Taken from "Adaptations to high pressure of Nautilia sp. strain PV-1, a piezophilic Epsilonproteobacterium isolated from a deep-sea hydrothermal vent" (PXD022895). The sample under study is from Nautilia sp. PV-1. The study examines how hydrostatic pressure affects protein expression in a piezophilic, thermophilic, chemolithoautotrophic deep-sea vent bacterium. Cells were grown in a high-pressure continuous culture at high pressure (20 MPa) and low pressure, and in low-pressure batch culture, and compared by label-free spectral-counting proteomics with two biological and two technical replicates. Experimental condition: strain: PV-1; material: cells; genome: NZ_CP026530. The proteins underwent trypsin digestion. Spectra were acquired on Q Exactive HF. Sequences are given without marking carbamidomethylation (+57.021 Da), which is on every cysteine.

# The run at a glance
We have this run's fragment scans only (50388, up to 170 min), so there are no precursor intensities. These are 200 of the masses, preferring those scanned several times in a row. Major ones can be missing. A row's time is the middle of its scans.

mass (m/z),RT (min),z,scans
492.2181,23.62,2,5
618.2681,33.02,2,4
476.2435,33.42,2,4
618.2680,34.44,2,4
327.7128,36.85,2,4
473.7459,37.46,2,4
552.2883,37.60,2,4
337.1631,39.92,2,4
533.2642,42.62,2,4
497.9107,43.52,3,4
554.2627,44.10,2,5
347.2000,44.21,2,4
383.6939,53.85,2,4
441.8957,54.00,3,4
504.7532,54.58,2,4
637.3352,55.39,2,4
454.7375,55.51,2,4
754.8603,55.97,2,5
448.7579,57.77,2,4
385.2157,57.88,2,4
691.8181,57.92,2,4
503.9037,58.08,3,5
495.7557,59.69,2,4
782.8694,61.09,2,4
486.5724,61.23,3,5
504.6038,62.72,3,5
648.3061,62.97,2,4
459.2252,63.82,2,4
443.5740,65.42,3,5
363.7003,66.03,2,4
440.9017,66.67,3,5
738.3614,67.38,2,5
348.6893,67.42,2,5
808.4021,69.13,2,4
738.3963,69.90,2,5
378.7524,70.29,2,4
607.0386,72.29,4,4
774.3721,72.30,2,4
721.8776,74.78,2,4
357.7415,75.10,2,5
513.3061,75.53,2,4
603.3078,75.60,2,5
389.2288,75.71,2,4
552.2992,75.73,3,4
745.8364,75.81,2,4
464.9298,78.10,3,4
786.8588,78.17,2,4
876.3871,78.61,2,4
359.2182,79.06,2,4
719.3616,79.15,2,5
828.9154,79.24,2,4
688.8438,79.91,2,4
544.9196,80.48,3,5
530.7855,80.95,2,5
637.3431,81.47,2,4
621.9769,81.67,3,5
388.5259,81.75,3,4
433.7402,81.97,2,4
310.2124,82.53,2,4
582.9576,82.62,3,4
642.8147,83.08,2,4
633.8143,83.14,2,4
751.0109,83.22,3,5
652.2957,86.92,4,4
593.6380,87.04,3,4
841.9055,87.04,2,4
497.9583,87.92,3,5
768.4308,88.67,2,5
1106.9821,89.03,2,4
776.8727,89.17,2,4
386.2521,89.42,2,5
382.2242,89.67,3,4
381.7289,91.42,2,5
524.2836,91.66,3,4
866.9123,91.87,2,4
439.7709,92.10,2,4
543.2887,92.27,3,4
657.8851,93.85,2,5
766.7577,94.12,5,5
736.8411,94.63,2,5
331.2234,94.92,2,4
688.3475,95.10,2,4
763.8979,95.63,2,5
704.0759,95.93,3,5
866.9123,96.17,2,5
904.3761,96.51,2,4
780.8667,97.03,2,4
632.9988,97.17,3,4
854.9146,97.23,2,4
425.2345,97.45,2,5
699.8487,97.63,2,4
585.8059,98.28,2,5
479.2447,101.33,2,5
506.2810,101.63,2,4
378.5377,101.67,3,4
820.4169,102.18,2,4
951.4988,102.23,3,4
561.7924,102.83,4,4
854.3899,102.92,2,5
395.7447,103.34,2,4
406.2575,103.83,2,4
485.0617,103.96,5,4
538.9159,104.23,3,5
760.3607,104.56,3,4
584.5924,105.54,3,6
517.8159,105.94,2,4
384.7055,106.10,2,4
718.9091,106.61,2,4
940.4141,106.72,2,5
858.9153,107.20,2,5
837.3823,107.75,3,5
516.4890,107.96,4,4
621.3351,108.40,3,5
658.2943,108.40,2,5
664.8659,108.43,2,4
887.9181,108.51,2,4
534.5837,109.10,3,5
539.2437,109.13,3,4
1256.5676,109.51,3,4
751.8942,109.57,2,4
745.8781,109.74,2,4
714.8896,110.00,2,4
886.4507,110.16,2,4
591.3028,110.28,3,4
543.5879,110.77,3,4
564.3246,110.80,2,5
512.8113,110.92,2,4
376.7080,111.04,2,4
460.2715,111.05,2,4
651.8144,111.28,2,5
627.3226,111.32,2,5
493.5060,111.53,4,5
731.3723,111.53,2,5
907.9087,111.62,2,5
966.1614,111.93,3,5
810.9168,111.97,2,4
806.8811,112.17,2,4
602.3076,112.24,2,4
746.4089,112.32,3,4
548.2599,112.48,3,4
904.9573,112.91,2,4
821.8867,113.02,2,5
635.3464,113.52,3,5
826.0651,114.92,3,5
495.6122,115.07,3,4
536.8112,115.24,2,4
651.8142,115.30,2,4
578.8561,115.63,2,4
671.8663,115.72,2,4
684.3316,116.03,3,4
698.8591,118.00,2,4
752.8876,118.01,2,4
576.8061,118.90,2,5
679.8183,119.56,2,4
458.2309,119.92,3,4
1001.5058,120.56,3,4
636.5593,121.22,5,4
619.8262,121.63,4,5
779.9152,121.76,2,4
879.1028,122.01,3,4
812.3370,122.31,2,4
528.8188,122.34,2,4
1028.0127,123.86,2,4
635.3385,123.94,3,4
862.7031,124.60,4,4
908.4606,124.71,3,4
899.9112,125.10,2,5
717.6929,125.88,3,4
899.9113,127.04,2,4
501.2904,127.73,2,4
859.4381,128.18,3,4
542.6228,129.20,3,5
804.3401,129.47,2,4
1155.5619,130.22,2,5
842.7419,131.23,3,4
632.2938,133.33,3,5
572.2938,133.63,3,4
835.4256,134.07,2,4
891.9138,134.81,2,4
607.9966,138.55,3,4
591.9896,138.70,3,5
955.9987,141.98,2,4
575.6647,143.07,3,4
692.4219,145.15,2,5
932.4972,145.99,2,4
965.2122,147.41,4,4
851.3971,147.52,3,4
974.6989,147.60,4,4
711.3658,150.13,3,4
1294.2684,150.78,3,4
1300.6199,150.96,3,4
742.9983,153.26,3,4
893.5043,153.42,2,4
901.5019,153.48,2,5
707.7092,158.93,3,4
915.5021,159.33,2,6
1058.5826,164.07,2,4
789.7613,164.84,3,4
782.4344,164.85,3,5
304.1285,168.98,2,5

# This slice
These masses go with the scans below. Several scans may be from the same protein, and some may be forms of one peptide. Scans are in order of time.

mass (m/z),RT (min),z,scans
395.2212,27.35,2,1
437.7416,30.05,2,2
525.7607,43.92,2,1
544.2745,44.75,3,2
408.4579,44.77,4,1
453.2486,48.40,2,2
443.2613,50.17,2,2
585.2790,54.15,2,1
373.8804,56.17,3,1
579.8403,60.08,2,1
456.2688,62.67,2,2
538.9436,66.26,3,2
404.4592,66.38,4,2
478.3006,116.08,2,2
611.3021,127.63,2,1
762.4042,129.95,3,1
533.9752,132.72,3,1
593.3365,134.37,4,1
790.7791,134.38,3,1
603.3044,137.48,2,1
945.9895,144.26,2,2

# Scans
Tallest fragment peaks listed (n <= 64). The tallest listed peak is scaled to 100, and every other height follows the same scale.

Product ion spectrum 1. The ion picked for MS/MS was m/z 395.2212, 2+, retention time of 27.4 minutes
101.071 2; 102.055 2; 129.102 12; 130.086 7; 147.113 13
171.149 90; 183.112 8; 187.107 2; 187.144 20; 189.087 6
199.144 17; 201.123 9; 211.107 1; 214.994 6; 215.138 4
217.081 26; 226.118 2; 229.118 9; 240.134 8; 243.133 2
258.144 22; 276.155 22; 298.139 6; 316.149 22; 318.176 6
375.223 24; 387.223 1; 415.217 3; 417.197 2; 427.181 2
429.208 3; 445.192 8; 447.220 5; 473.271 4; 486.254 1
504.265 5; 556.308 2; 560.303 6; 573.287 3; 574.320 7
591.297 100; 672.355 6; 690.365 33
Candidate sequences: {"VVSEVEK": "99%"}
Protein: Ribosome hibernation promoting factor (NAMH_0838, B9L9D3, Nautilia profundicola)
Ion assignments:
imm(E) 102.055
y1-H2O 129.102
y1-NH3 130.086
y1 147.113
a2 171.149
int. VS 187.107
int. SE-CO 189.087
b2 199.144
int. EV-CO 201.123
int. EV-H2O 211.107
int. SE 217.081
int. EV 229.118
y2-H2O 258.144
y2 276.155
int. VSE-H2O 298.139
int. VSE 316.149
y3 375.223
a4 387.223
b4 415.217
int. SEVE 445.192
y4-H2O 486.254
y4 504.265
y5-H2O 573.287
y5 591.297
y6-H2O 672.355
y6 690.365

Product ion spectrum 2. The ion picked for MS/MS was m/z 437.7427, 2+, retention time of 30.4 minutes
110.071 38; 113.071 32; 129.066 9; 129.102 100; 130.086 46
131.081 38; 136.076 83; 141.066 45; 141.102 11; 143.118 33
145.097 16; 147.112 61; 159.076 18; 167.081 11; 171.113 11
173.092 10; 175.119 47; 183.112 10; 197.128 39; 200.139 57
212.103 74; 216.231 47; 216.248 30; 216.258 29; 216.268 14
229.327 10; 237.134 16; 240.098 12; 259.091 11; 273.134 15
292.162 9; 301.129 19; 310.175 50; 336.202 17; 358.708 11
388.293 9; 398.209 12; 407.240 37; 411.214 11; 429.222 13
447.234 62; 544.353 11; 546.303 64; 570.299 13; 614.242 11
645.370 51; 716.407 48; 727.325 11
Candidate sequences: {"GTAVVHYK": "98%"}
Protein: Ribosome hibernation promoting factor (NAMH_0838, B9L9D3, Nautilia profundicola)
Ion assignments:
imm(H) 110.071
y1-H2O 129.102
y1-NH3 130.086
a2 131.081
imm(Y) 136.076
b2-H2O 141.066
int. AV-CO 143.118
int. TA-CO 145.097
y1 147.112
b2 159.076
int. AV 171.113
int. TA 173.092
b3-H2O 212.103
int. VH 237.134
int. HY-CO 273.134
y2-H2O 292.162
int. HY 301.129
y2 310.175
int. VVH 336.202
y6^2 358.708
int. AVVH 407.240
y3-H2O 429.222
y3 447.234
y4 546.303
y5 645.370
y6 716.407

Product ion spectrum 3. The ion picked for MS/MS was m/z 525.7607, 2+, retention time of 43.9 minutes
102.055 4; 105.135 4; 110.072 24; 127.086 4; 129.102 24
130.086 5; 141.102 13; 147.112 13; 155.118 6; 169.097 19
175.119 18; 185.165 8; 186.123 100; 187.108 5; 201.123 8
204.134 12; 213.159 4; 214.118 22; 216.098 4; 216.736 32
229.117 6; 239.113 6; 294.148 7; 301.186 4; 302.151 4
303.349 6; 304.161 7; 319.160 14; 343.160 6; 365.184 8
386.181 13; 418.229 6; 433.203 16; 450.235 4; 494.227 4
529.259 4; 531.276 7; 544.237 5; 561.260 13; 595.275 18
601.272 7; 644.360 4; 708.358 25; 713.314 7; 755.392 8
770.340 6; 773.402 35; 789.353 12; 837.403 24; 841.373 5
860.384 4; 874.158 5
Candidate sequences: {"NVELTEAM(+15.99)K": "99%"}
Protein: Ribosome hibernation promoting factor (NAMH_0838, B9L9D3, Nautilia profundicola)
Ion assignments:
imm(E) 102.055
y1-H2O 129.102
y1-NH3 130.086
y1 147.112
a2 186.123
b2 214.118
y2 294.148
y3-CH4SO 301.186
b3 343.160
y3 365.184
y4 494.227
y5-CH4SO 531.276
y5 595.275
y6-CH4SO 644.360
y6 708.358
y7-CH4SO 773.402
y7 837.403

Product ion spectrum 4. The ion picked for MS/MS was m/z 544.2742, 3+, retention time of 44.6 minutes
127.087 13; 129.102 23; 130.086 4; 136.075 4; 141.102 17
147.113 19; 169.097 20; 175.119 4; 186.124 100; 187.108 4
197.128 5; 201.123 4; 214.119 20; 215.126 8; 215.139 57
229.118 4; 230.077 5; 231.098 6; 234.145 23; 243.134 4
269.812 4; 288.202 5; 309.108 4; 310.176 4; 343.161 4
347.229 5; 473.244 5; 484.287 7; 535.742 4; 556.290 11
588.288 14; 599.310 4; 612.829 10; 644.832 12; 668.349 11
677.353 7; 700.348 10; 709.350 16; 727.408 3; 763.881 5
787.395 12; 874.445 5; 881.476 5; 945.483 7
Relative to scan 3, this peptide measures about 580.29 Da heavier. Recurring here: that scan's b2, b3 and y1. Shifted by that mass: scan 3's y2 to 874.445 (y7 here), y3 to 945.483 (y8 here).
Candidate sequences: {"NVELTEAM(+15.99)KDHISK": "99%"}
Protein: Ribosome hibernation promoting factor (NAMH_0838, B9L9D3, Nautilia profundicola)
Ion assignments:
y1-H2O 129.102
y1-NH3 130.086
y1 147.113
a2 186.124
int. LT-H2O 197.128
int. IS 201.123
b2 214.119
int. LT 215.139
int. VE 229.118
int. TE 231.098
y2 234.145
int. EL 243.134
b3 343.161
y3 347.229
y8^2 473.244
y4 484.287
y10-CH4SO^2 556.290
y10^2 588.288
y5 599.310
y11-CH4SO^2 612.829
y11^2 644.832
y12-CH4SO^2 677.353
y12-H2O^2 700.348
y12^2 709.350
y6 727.408
y7 874.445
y8 945.483

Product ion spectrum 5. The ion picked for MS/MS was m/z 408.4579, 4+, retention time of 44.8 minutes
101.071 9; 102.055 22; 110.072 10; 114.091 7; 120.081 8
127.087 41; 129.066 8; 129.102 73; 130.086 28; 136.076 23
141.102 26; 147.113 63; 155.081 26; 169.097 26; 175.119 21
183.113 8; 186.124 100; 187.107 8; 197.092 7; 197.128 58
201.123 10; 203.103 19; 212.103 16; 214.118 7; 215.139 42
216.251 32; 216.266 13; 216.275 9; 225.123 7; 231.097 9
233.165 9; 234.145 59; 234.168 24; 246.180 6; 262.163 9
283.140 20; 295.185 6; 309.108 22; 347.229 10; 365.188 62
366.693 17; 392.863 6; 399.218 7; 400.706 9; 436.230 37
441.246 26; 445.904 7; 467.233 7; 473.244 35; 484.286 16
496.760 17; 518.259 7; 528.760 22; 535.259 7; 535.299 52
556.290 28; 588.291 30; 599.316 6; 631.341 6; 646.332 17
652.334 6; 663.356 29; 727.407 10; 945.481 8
The same neutral mass as scan 4, in a different charge state and at about the same time. The peaks in common include that scan's y2, y3, y4, y5, y6, y8, y8^2 and y10^2.
Candidate sequences: {"NVELTEAM(+15.99)KDHISK": "99%"}
Protein: Ribosome hibernation promoting factor (NAMH_0838, B9L9D3, Nautilia profundicola)
Ion assignments:
imm(E) 102.055
imm(H) 110.072
y1-H2O 129.102
y1-NH3 130.086
y1 147.113
a2 186.124
b2-NH3 197.092
b2 214.118
y2 234.145
y3 347.229
y8-CH4SO^2 441.246
y8^2 473.244
y4 484.286
y9-H2O^2 528.760
y10-CH4SO^2 556.290
y10^2 588.291
y5 599.316
y6 727.407
y8 945.481

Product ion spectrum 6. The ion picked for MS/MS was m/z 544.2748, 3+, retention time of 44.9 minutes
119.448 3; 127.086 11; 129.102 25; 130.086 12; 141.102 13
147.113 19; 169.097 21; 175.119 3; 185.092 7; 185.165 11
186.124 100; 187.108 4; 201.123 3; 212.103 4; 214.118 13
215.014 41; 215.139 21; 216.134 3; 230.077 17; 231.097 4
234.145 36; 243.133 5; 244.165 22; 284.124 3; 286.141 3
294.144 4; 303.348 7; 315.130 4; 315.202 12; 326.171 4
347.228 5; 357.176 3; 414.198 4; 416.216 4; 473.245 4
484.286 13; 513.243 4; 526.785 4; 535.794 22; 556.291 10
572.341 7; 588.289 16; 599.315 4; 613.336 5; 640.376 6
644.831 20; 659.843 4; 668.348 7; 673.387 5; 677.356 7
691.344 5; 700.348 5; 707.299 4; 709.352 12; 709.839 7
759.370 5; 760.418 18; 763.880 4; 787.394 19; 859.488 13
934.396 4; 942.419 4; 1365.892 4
Same neutral mass as scan 5, in a different charge state and at about the same time. Shared peaks include that scan's b2, y1, y2, y3, y4, y5, y8^2 and y10^2.
Candidate sequences: {"NVELTEAM(+15.99)KDHISK": "99%"}
Protein: Ribosome hibernation promoting factor (NAMH_0838, B9L9D3, Nautilia profundicola)
Ion assignments:
y1-H2O 129.102
y1-NH3 130.086
y1 147.113
a2 186.124
b2 214.118
y2-H2O 216.134
y2 234.145
y3 347.228
y8^2 473.245
y4 484.286
y10-CH4SO^2 556.291
y10^2 588.289
y5 599.315
y11^2 644.831
y12-CH4SO^2 677.356
y12-H2O^2 700.348
y12^2 709.352
Likely also present: QTVSTSGIAPK, charge 2, m/z 544.80; its peaks: y2 244.165, y3 315.202, b4 416.216, y6 572.341, y7 673.387, y8 760.418, y9 859.488

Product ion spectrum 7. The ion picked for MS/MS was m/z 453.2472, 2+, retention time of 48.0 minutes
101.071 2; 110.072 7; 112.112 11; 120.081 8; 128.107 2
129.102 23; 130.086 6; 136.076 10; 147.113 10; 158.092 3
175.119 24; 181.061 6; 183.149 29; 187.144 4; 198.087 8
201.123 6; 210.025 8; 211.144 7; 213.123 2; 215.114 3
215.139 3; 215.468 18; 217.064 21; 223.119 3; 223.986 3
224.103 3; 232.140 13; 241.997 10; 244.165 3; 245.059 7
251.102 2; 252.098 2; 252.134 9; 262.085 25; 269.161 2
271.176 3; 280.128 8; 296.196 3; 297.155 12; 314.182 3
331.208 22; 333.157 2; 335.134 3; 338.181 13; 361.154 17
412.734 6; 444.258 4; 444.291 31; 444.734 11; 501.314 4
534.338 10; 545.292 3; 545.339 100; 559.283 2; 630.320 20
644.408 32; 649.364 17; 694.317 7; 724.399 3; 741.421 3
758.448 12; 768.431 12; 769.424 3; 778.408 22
Candidate sequences: {"M(+15.99)NVTIVGR": "99%"}
Protein: Ribosome hibernation promoting factor (NAMH_0838, B9L9D3, Nautilia profundicola)
Ion assignments:
y1-NH3 158.092
y1 175.119
int. TI-CO 187.144
b2-CH4SO 198.087
int. VT 201.123
y2-NH3 215.114
int. TI 215.139
y2 232.140
b2-NH3 245.059
b2 262.085
b3-CH4SO 297.155
y3-NH3 314.182
y3 331.208
a3 333.157
b3 361.154
y4 444.291
precursor-NH3^2 444.734
y5 545.339
y6 644.408
y7-NH3 741.421
y7 758.448

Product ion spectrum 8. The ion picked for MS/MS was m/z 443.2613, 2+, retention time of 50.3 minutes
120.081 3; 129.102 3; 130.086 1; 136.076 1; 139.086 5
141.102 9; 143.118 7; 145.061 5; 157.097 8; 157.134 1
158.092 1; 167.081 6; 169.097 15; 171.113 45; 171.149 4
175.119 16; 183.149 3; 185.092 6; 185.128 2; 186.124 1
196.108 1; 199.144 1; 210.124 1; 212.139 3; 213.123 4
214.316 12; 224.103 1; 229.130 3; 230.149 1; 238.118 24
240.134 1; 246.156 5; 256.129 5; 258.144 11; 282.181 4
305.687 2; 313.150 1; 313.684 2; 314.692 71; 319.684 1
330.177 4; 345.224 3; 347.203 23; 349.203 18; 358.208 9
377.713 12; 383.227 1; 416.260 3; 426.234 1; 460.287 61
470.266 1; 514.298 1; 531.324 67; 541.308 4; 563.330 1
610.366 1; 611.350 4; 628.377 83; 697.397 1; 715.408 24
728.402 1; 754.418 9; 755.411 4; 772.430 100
Candidate sequences: {"IGSPALTAR": "99%"}
Protein: Serine hydroxymethyltransferase (glyA, B9L9J3, Nautilia profundicola)
Ion assignments:
int. PA-CO 141.102
a2 143.118
int. GS 145.061
int. SP-CO 157.097
int. AL-CO 157.134
y1-NH3 158.092
int. SP-H2O 167.081
int. PA 169.097
b2 171.113
y1 175.119
int. SP 185.092
int. AL 185.128
y2-NH3 229.130
a3 230.149
int. SPA-H2O 238.118
b3-H2O 240.134
y2 246.156
int. SPA 256.129
b3 258.144
int. PAL 282.181
y6-H2O^2 305.687
int. GSPA 313.150
y6^2 314.692
y3-NH3 330.177
y3 347.203
y7-H2O^2 349.203
y7^2 358.208
y8-H2O^2 377.713
int. PALT 383.227
b5 426.234
y4 460.287
y5-NH3 514.298
y5 531.324
y6-H2O 610.366
y6-NH3 611.350
y6 628.377
y7-H2O 697.397
y7 715.408
y8-H2O 754.418
y8 772.430

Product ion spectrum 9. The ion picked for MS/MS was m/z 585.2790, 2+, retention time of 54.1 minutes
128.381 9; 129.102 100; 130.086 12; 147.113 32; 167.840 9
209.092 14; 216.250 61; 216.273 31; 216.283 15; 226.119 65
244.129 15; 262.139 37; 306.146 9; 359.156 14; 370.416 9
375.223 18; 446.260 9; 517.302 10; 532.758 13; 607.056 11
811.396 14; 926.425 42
Candidate sequences: {"DKDMYAALDK": "99%"}
Protein: Ribosome hibernation promoting factor (NAMH_0838, B9L9D3, Nautilia profundicola)
Ion assignments:
y1-H2O 129.102
y1-NH3 130.086
y1 147.113
b2-H2O 226.119
b2 244.129
y2 262.139
int. YAA 306.146
b3 359.156
y3 375.223
y4 446.260
y5 517.302
y7 811.396
y8 926.425

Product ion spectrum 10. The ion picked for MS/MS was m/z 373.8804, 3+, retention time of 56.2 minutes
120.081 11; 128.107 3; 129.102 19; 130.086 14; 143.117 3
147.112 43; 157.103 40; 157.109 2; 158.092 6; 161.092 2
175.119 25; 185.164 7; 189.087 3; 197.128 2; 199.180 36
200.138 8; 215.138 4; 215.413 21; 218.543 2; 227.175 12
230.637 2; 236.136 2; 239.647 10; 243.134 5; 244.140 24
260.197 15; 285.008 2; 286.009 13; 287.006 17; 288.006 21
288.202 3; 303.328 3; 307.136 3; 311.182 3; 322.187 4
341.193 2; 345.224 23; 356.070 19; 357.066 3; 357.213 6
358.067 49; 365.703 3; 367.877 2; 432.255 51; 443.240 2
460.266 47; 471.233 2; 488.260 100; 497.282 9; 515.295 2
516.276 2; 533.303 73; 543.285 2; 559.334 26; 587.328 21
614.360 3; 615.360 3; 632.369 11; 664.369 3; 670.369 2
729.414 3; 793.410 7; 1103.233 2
Candidate sequences: {"RSPFVTSGIR": "99%"}
Protein: Serine hydroxymethyltransferase (glyA, B9L9J3, Nautilia profundicola)
Ion assignments:
imm(F) 120.081
y1-H2O 157.109
y1-NH3 158.092
int. TS-CO 161.092
y1 175.119
int. TS 189.087
b2 244.140
y2 288.202
b3 341.193
y3 345.224
precursor-H2O^3 367.877
y4 432.255
a4 460.266
b4-NH3 471.233
b4 488.260
y5-H2O 515.295
y5-NH3 516.276
y5 533.303
a5 559.334
b5 587.328
y6-H2O 614.360
y6 632.369
b6-H2O 670.369

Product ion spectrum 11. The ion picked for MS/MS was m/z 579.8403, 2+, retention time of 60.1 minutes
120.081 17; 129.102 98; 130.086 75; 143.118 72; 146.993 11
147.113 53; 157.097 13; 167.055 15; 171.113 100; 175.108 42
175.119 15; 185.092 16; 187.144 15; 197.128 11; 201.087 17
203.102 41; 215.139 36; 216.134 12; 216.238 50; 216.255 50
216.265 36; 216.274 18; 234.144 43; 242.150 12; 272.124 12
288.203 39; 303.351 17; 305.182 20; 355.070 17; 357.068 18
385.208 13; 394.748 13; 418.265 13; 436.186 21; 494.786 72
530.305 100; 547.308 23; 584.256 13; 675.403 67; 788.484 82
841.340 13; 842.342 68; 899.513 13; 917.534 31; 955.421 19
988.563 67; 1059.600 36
Candidate sequences: {"VAAELKELASK": "99%"}
Protein: Serine hydroxymethyltransferase (glyA, B9L9J3, Nautilia profundicola)
Ion assignments:
y1-H2O 129.102
y1-NH3 130.086
a2 143.118
y1 147.113
b2 171.113
int. AE 201.087
y2-H2O 216.134
y2 234.144
b3 242.150
int. AAE 272.124
y3 305.182
int. AAEL 385.208
y7^2 394.748
y4 418.265
y9^2 494.786
y10^2 530.305
y5 547.308
y6 675.403
y7 788.484
y8-H2O 899.513
y8 917.534
y9 988.563
y10 1059.600

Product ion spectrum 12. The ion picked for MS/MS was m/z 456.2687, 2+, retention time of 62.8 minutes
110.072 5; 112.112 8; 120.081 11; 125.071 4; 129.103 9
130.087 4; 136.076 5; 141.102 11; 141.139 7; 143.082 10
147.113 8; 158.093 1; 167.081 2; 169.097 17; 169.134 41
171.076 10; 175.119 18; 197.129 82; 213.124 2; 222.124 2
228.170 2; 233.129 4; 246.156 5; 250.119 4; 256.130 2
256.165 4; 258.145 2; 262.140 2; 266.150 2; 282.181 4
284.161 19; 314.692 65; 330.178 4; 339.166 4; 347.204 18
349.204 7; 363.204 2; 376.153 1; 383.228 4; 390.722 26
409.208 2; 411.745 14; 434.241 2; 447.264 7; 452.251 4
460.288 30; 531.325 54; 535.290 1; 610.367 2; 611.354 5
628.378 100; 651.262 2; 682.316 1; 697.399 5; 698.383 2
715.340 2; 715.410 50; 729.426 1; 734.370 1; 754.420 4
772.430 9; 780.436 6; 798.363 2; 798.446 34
Compared with scan 8, this peptide measures about 26.01 Da heavier. Shared peaks include that scan's y2, y3, y4, y5, y6, y6^2, y7 and y8. Moved by the same mass: that scan's b2 to 197.129, b3 to 284.161, b5 to 452.251.
Candidate sequences: {"(+26.02)-IGSPALTAR": "80%"}
Protein: Serine hydroxymethyltransferase (glyA, B9L9J3, Nautilia profundicola), if the peptide is right
Ion assignments:
a1 112.112
int. PA-CO 141.102
y1-NH3 158.093
int. PA 169.097
a2 169.134
y1 175.119
b2 197.129
y2 246.156
int. SPA 256.130
a3 256.165
b3-H2O 266.150
int. PAL 282.181
b3 284.161
y6^2 314.692
y3-NH3 330.178
y3 347.204
y7-H2O^2 349.204
b4-H2O 363.204
int. PALT 383.228
b5-H2O 434.241
precursor-H2O^2 447.264
b5 452.251
y4 460.288
y5 531.325
y6-H2O 610.367
y6-NH3 611.354
y6 628.378
y7-H2O 697.399
y7-NH3 698.383
y7 715.410
y8-H2O 754.420
y8 772.430

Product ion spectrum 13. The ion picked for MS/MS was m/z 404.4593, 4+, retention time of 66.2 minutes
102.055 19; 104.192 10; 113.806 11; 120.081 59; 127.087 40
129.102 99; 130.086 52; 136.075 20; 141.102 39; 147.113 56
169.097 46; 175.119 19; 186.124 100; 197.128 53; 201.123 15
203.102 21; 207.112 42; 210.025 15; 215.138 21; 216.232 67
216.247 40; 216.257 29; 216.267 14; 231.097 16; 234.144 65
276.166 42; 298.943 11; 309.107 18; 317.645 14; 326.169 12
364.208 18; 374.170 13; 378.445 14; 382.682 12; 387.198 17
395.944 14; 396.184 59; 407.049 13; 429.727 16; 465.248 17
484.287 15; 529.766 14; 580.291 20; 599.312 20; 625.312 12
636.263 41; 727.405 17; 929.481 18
Compared with scan 4, the neutral mass is about 15.99 Da lighter. The peaks in common include that scan's y1, y2, y4, y5 and y6. Shifted by that mass, divided by the ion's charge: scan 4's y8 to 929.481, y8^2 to 465.248, y10^2 to 580.291.
Candidate sequences: {"NVELTEAMKDHISK": "99%"}
Protein: Ribosome hibernation promoting factor (NAMH_0838, B9L9D3, Nautilia profundicola)
Ion assignments:
imm(E) 102.055
y1-H2O 129.102
y1-NH3 130.086
y1 147.113
a2 186.124
y2 234.144
y6^2 364.208
y10^3 387.198
y7^2 429.727
y8^2 465.248
y4 484.287
y9^2 529.766
y10^2 580.291
y5 599.312
y6 727.405
y8 929.481

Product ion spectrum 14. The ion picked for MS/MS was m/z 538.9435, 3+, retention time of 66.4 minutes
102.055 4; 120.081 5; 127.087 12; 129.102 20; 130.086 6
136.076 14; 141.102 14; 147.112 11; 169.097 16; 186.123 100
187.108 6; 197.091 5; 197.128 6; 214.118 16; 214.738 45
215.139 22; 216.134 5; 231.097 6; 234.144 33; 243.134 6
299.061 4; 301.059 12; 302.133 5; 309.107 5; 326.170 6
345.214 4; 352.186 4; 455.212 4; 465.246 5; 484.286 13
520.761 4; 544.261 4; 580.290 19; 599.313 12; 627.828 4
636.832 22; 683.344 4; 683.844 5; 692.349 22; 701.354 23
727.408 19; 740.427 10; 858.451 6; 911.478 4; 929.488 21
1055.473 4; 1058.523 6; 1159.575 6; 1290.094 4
Same neutral mass as scan 13, in a different charge state and at about the same time. Shared peaks include that scan's y1, y2, y4, y5, y6, y8, y8^2 and y10^2.
Candidate sequences: {"NVELTEAMKDHISK": "99%"}
Protein: Ribosome hibernation promoting factor (NAMH_0838, B9L9D3, Nautilia profundicola)
Ion assignments:
imm(E) 102.055
y1-H2O 129.102
y1-NH3 130.086
y1 147.112
a2 186.123
b2-NH3 197.091
int. LT-H2O 197.128
b2 214.118
int. LT 215.139
y2-H2O 216.134
int. TE 231.097
y2 234.144
int. EL 243.134
int. TEA 302.133
y8^2 465.246
y4 484.286
y9-H2O^2 520.761
y10^2 580.290
y5 599.313
y11-H2O^2 627.828
y11^2 636.832
y12-H2O^2 692.349
y12^2 701.354
y6 727.408
y7 858.451
y8-H2O 911.478
y8 929.488
y9 1058.523
y10 1159.575

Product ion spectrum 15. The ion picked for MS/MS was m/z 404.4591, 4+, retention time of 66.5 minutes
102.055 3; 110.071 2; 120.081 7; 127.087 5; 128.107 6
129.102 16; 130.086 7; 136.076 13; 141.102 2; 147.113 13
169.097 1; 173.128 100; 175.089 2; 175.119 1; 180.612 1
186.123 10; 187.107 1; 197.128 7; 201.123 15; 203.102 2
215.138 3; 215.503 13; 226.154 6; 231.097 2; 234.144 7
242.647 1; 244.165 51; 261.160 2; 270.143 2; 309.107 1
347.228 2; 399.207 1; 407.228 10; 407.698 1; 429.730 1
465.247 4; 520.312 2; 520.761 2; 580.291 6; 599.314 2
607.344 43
Same precursor as scan 13 and at about the same time. The peaks in common include scan 13's y1, y2, y5, y7^2, y8^2 and y10^2.
Candidate sequences: {"NVELTEAMKDHISK": "99%"}
Protein: Ribosome hibernation promoting factor (NAMH_0838, B9L9D3, Nautilia profundicola)
Ion assignments:
imm(E) 102.055
imm(H) 110.071
y1-H2O 129.102
y1-NH3 130.086
y1 147.113
a2 186.123
y2 234.144
y4^2 242.647
y3 347.228
y7^2 429.730
y8^2 465.247
y9-H2O^2 520.761
y10^2 580.291
y5 599.314

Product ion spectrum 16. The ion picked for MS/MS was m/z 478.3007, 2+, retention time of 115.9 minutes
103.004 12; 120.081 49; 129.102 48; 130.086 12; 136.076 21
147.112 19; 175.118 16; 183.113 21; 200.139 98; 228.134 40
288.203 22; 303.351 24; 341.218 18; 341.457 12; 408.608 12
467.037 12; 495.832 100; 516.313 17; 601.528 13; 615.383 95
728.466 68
Candidate sequences: {"NLIVVELR": "99%"}
Protein: Small ribosomal subunit protein bS21 (rpsU, B9L7R8, Nautilia profundicola)
Ion assignments:
y1 175.118
a2 200.139
b2 228.134
y2 288.203
b3 341.218
y4 516.313
y5 615.383
y6 728.466

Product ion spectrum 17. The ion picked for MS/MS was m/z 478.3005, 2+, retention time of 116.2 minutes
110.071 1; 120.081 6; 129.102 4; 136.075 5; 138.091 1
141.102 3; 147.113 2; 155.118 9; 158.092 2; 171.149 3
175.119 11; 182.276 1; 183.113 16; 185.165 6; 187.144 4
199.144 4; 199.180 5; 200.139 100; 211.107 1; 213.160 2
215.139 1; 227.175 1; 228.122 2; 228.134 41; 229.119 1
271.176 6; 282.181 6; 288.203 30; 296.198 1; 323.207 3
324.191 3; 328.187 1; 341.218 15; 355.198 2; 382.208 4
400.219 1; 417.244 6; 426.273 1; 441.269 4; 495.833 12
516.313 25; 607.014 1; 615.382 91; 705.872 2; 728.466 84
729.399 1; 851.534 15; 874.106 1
The same precursor as scan 16 and at about the same time. The peaks in common include that scan's b2, b3, y1, y2, y4, y5 and y6.
Candidate sequences: {"NLIVVELR": "99%"}
Protein: Small ribosomal subunit protein bS21 (rpsU, B9L7R8, Nautilia profundicola)
Ion assignments:
y1-NH3 158.092
int. VV-CO 171.149
y1 175.119
int. IV-CO 185.165
int. VV 199.144
int. LI-CO 199.180
a2 200.139
b2-NH3 211.107
int. IV 213.160
int. LI 227.175
b2 228.134
int. VE 229.119
y2-NH3 271.176
y2 288.203
b3-H2O 323.207
b3-NH3 324.191
int. VVE 328.187
b3 341.218
y3-NH3 400.219
y3 417.244
int. IVVE 441.269
y4 516.313
y5 615.382
y6 728.466

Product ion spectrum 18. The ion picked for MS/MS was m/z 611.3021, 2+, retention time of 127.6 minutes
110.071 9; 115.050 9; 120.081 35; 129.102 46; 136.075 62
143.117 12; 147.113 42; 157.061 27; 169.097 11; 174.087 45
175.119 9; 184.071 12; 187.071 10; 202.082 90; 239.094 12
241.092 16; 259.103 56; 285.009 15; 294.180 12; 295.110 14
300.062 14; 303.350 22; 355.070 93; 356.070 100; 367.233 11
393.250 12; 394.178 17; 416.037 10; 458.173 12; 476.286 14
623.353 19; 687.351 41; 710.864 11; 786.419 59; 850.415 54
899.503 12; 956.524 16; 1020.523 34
Candidate sequences: {"NSGLYFM(+15.99)VFK": "99%"}
Protein: Ribosome hibernation promoting factor (NAMH_0838, B9L9D3, Nautilia profundicola)
Ion assignments:
imm(F) 120.081
y1-H2O 129.102
imm(Y) 136.075
y1 147.113
a2 174.087
b2-H2O 184.071
b2 202.082
b3-H2O 241.092
b3 259.103
y2 294.180
int. FM(+15.99) 295.110
y3 393.250
int. FM(+15.99)V 394.178
int. YFM(+15.99) 458.173
y4-CH4SO 476.286
y5-CH4SO 623.353
y5 687.351
y6-CH4SO 786.419
y6 850.415
y7-CH4SO 899.503
y8-CH4SO 956.524
y8 1020.523

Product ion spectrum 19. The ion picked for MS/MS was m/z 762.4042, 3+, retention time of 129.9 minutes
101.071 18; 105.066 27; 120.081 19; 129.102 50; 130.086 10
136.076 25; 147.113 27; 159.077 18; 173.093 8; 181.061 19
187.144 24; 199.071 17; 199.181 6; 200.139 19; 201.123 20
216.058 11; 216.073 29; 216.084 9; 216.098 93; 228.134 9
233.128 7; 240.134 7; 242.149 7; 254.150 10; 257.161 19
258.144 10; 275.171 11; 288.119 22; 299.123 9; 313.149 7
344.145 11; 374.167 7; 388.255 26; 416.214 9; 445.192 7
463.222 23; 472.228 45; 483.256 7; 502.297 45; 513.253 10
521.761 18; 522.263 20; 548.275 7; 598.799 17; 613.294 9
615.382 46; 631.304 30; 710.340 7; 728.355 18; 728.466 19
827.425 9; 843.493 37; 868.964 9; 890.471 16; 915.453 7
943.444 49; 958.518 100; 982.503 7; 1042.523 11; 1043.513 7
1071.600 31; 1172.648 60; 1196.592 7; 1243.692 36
Candidate sequences: no confident match

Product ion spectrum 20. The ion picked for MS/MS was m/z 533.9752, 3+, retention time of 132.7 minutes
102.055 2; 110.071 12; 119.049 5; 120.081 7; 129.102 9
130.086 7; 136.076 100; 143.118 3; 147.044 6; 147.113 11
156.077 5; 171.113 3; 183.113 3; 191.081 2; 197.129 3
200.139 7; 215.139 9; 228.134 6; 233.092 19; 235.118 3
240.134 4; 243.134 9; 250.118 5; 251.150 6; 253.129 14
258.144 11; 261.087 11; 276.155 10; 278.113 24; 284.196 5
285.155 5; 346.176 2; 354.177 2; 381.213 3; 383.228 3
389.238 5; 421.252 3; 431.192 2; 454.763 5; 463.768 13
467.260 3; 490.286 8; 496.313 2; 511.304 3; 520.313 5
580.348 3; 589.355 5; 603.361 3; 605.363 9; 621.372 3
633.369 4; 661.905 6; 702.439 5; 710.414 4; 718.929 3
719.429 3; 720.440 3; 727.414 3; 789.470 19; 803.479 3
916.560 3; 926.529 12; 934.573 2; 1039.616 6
Candidate sequences: unidentified

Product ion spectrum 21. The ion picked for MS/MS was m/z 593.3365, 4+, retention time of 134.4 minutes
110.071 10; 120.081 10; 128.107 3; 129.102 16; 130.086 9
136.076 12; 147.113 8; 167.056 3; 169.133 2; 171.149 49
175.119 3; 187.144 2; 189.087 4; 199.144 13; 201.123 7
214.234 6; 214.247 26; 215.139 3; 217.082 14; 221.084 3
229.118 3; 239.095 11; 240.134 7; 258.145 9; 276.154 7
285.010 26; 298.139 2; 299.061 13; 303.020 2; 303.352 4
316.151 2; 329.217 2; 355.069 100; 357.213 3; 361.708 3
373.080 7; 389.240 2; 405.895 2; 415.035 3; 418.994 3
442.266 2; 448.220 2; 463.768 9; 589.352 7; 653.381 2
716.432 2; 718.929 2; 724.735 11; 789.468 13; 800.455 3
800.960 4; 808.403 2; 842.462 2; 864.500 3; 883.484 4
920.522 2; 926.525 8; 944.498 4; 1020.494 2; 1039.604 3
Candidate sequences: not identified

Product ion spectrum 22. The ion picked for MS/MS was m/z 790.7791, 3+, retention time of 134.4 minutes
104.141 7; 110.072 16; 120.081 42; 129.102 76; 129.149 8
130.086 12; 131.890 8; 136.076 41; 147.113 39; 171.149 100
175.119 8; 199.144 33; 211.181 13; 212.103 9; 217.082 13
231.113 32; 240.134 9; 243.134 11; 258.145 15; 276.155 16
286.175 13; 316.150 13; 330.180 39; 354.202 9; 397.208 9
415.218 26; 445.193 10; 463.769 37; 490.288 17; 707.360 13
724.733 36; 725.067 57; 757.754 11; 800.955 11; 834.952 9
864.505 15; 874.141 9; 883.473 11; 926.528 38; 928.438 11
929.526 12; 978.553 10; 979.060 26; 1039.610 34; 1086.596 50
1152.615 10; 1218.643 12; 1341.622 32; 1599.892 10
Candidate sequences: unidentified

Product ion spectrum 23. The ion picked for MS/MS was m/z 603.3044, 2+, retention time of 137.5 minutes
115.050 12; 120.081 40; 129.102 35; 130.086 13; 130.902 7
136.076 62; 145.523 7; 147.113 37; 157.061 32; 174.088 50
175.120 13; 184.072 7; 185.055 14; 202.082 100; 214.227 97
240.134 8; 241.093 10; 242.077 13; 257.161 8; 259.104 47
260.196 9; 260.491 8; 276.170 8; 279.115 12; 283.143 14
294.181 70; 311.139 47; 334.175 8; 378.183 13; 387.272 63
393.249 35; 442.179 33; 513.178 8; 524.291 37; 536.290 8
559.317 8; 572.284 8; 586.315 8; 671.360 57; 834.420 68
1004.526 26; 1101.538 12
Compared with scan 18, the neutral mass is about 16.00 Da lighter. The peaks in common include that scan's b2, b3, y1, y2 and y3. Moved by the same mass: scan 18's y5 to 671.360, y6 to 834.420, y8 to 1004.526.
Candidate sequences: {"NSGLYFMVFK": "99%"}
Protein: Ribosome hibernation promoting factor (NAMH_0838, B9L9D3, Nautilia profundicola)
Ion assignments:
imm(F) 120.081
y1-H2O 129.102
y1-NH3 130.086
imm(Y) 136.076
y1 147.113
a2 174.088
b2-H2O 184.072
b2-NH3 185.055
b2 202.082
b3-H2O 241.093
b3-NH3 242.077
b3 259.104
y2-H2O 276.170
int. FM 279.115
int. YF-CO 283.143
y2 294.181
int. YF 311.139
int. GLY 334.175
int. FMV 378.183
y3 393.249
int. YFM 442.179
y4 524.291
y5 671.360
y6 834.420
y8 1004.526

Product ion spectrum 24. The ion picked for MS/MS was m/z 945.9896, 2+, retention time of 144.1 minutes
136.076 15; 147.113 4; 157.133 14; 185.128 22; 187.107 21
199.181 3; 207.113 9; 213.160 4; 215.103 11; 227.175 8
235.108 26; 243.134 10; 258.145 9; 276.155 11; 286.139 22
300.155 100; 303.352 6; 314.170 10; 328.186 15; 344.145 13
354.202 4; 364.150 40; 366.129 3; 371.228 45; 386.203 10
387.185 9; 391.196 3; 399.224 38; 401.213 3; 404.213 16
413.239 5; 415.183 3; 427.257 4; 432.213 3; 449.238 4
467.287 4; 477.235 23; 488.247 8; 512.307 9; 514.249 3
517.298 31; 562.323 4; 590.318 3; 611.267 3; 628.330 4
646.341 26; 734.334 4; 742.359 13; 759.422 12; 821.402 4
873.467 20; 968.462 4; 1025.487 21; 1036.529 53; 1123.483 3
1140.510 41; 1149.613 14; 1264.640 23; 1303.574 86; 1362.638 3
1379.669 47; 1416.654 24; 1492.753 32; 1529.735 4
Candidate sequences: no confident match

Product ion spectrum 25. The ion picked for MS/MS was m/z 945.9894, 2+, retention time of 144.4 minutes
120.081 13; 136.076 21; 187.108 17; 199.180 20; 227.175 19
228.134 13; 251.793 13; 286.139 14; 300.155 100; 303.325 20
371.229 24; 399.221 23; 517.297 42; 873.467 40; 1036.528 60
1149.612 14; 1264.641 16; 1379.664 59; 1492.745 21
Candidate sequences: unassigned

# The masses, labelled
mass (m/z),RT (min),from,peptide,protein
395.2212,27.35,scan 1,VVSEVEK,Ribosome hibernation promoting factor (B9L9D3)
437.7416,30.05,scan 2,GTAVVHYK,Ribosome hibernation promoting factor (B9L9D3)
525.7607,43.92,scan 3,NVELTEAM(+15.99)K,Ribosome hibernation promoting factor (B9L9D3)
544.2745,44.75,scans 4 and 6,NVELTEAM(+15.99)KDHISK,Ribosome hibernation promoting factor (B9L9D3)
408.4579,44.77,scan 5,NVELTEAM(+15.99)KDHISK,Ribosome hibernation promoting factor (B9L9D3)
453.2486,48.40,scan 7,M(+15.99)NVTIVGR,Ribosome hibernation promoting factor (B9L9D3)
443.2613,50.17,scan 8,IGSPALTAR,glyA
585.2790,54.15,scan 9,DKDMYAALDK,Ribosome hibernation promoting factor (B9L9D3)
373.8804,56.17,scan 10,RSPFVTSGIR,glyA
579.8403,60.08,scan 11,VAAELKELASK,glyA
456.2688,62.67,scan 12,(+26.02)-IGSPALTAR (uncertain),"glyA, if the peptide is right"
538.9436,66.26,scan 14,NVELTEAMKDHISK,Ribosome hibernation promoting factor (B9L9D3)
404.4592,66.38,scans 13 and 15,NVELTEAMKDHISK,Ribosome hibernation promoting factor (B9L9D3)
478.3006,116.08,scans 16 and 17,NLIVVELR,rpsU
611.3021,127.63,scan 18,NSGLYFM(+15.99)VFK,Ribosome hibernation promoting factor (B9L9D3)
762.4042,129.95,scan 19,not assigned,-
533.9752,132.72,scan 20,not assigned,-
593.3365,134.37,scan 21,not assigned,-
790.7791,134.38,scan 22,not assigned,-
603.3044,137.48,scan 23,NSGLYFMVFK,Ribosome hibernation promoting factor (B9L9D3)
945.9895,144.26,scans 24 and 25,not assigned,-

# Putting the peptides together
- Scans 1, 2, 3, 4, 5, 6, 7, 9, 13, 14, 15, 18 and 23: 7 peptides of Ribosome hibernation promoting factor (NAMH_0838, B9L9D3, Nautilia profundicola). These scans cover residues 1-29, 61-78 and 137-146 of its 166 residues.
- Scans 8, 10 and 11: 3 peptides of Serine hydroxymethyltransferase (glyA, B9L9J3, Nautilia profundicola). These scans cover residues 348-366 and 396-406 of its 415 residues. Scan 12 may belong here too.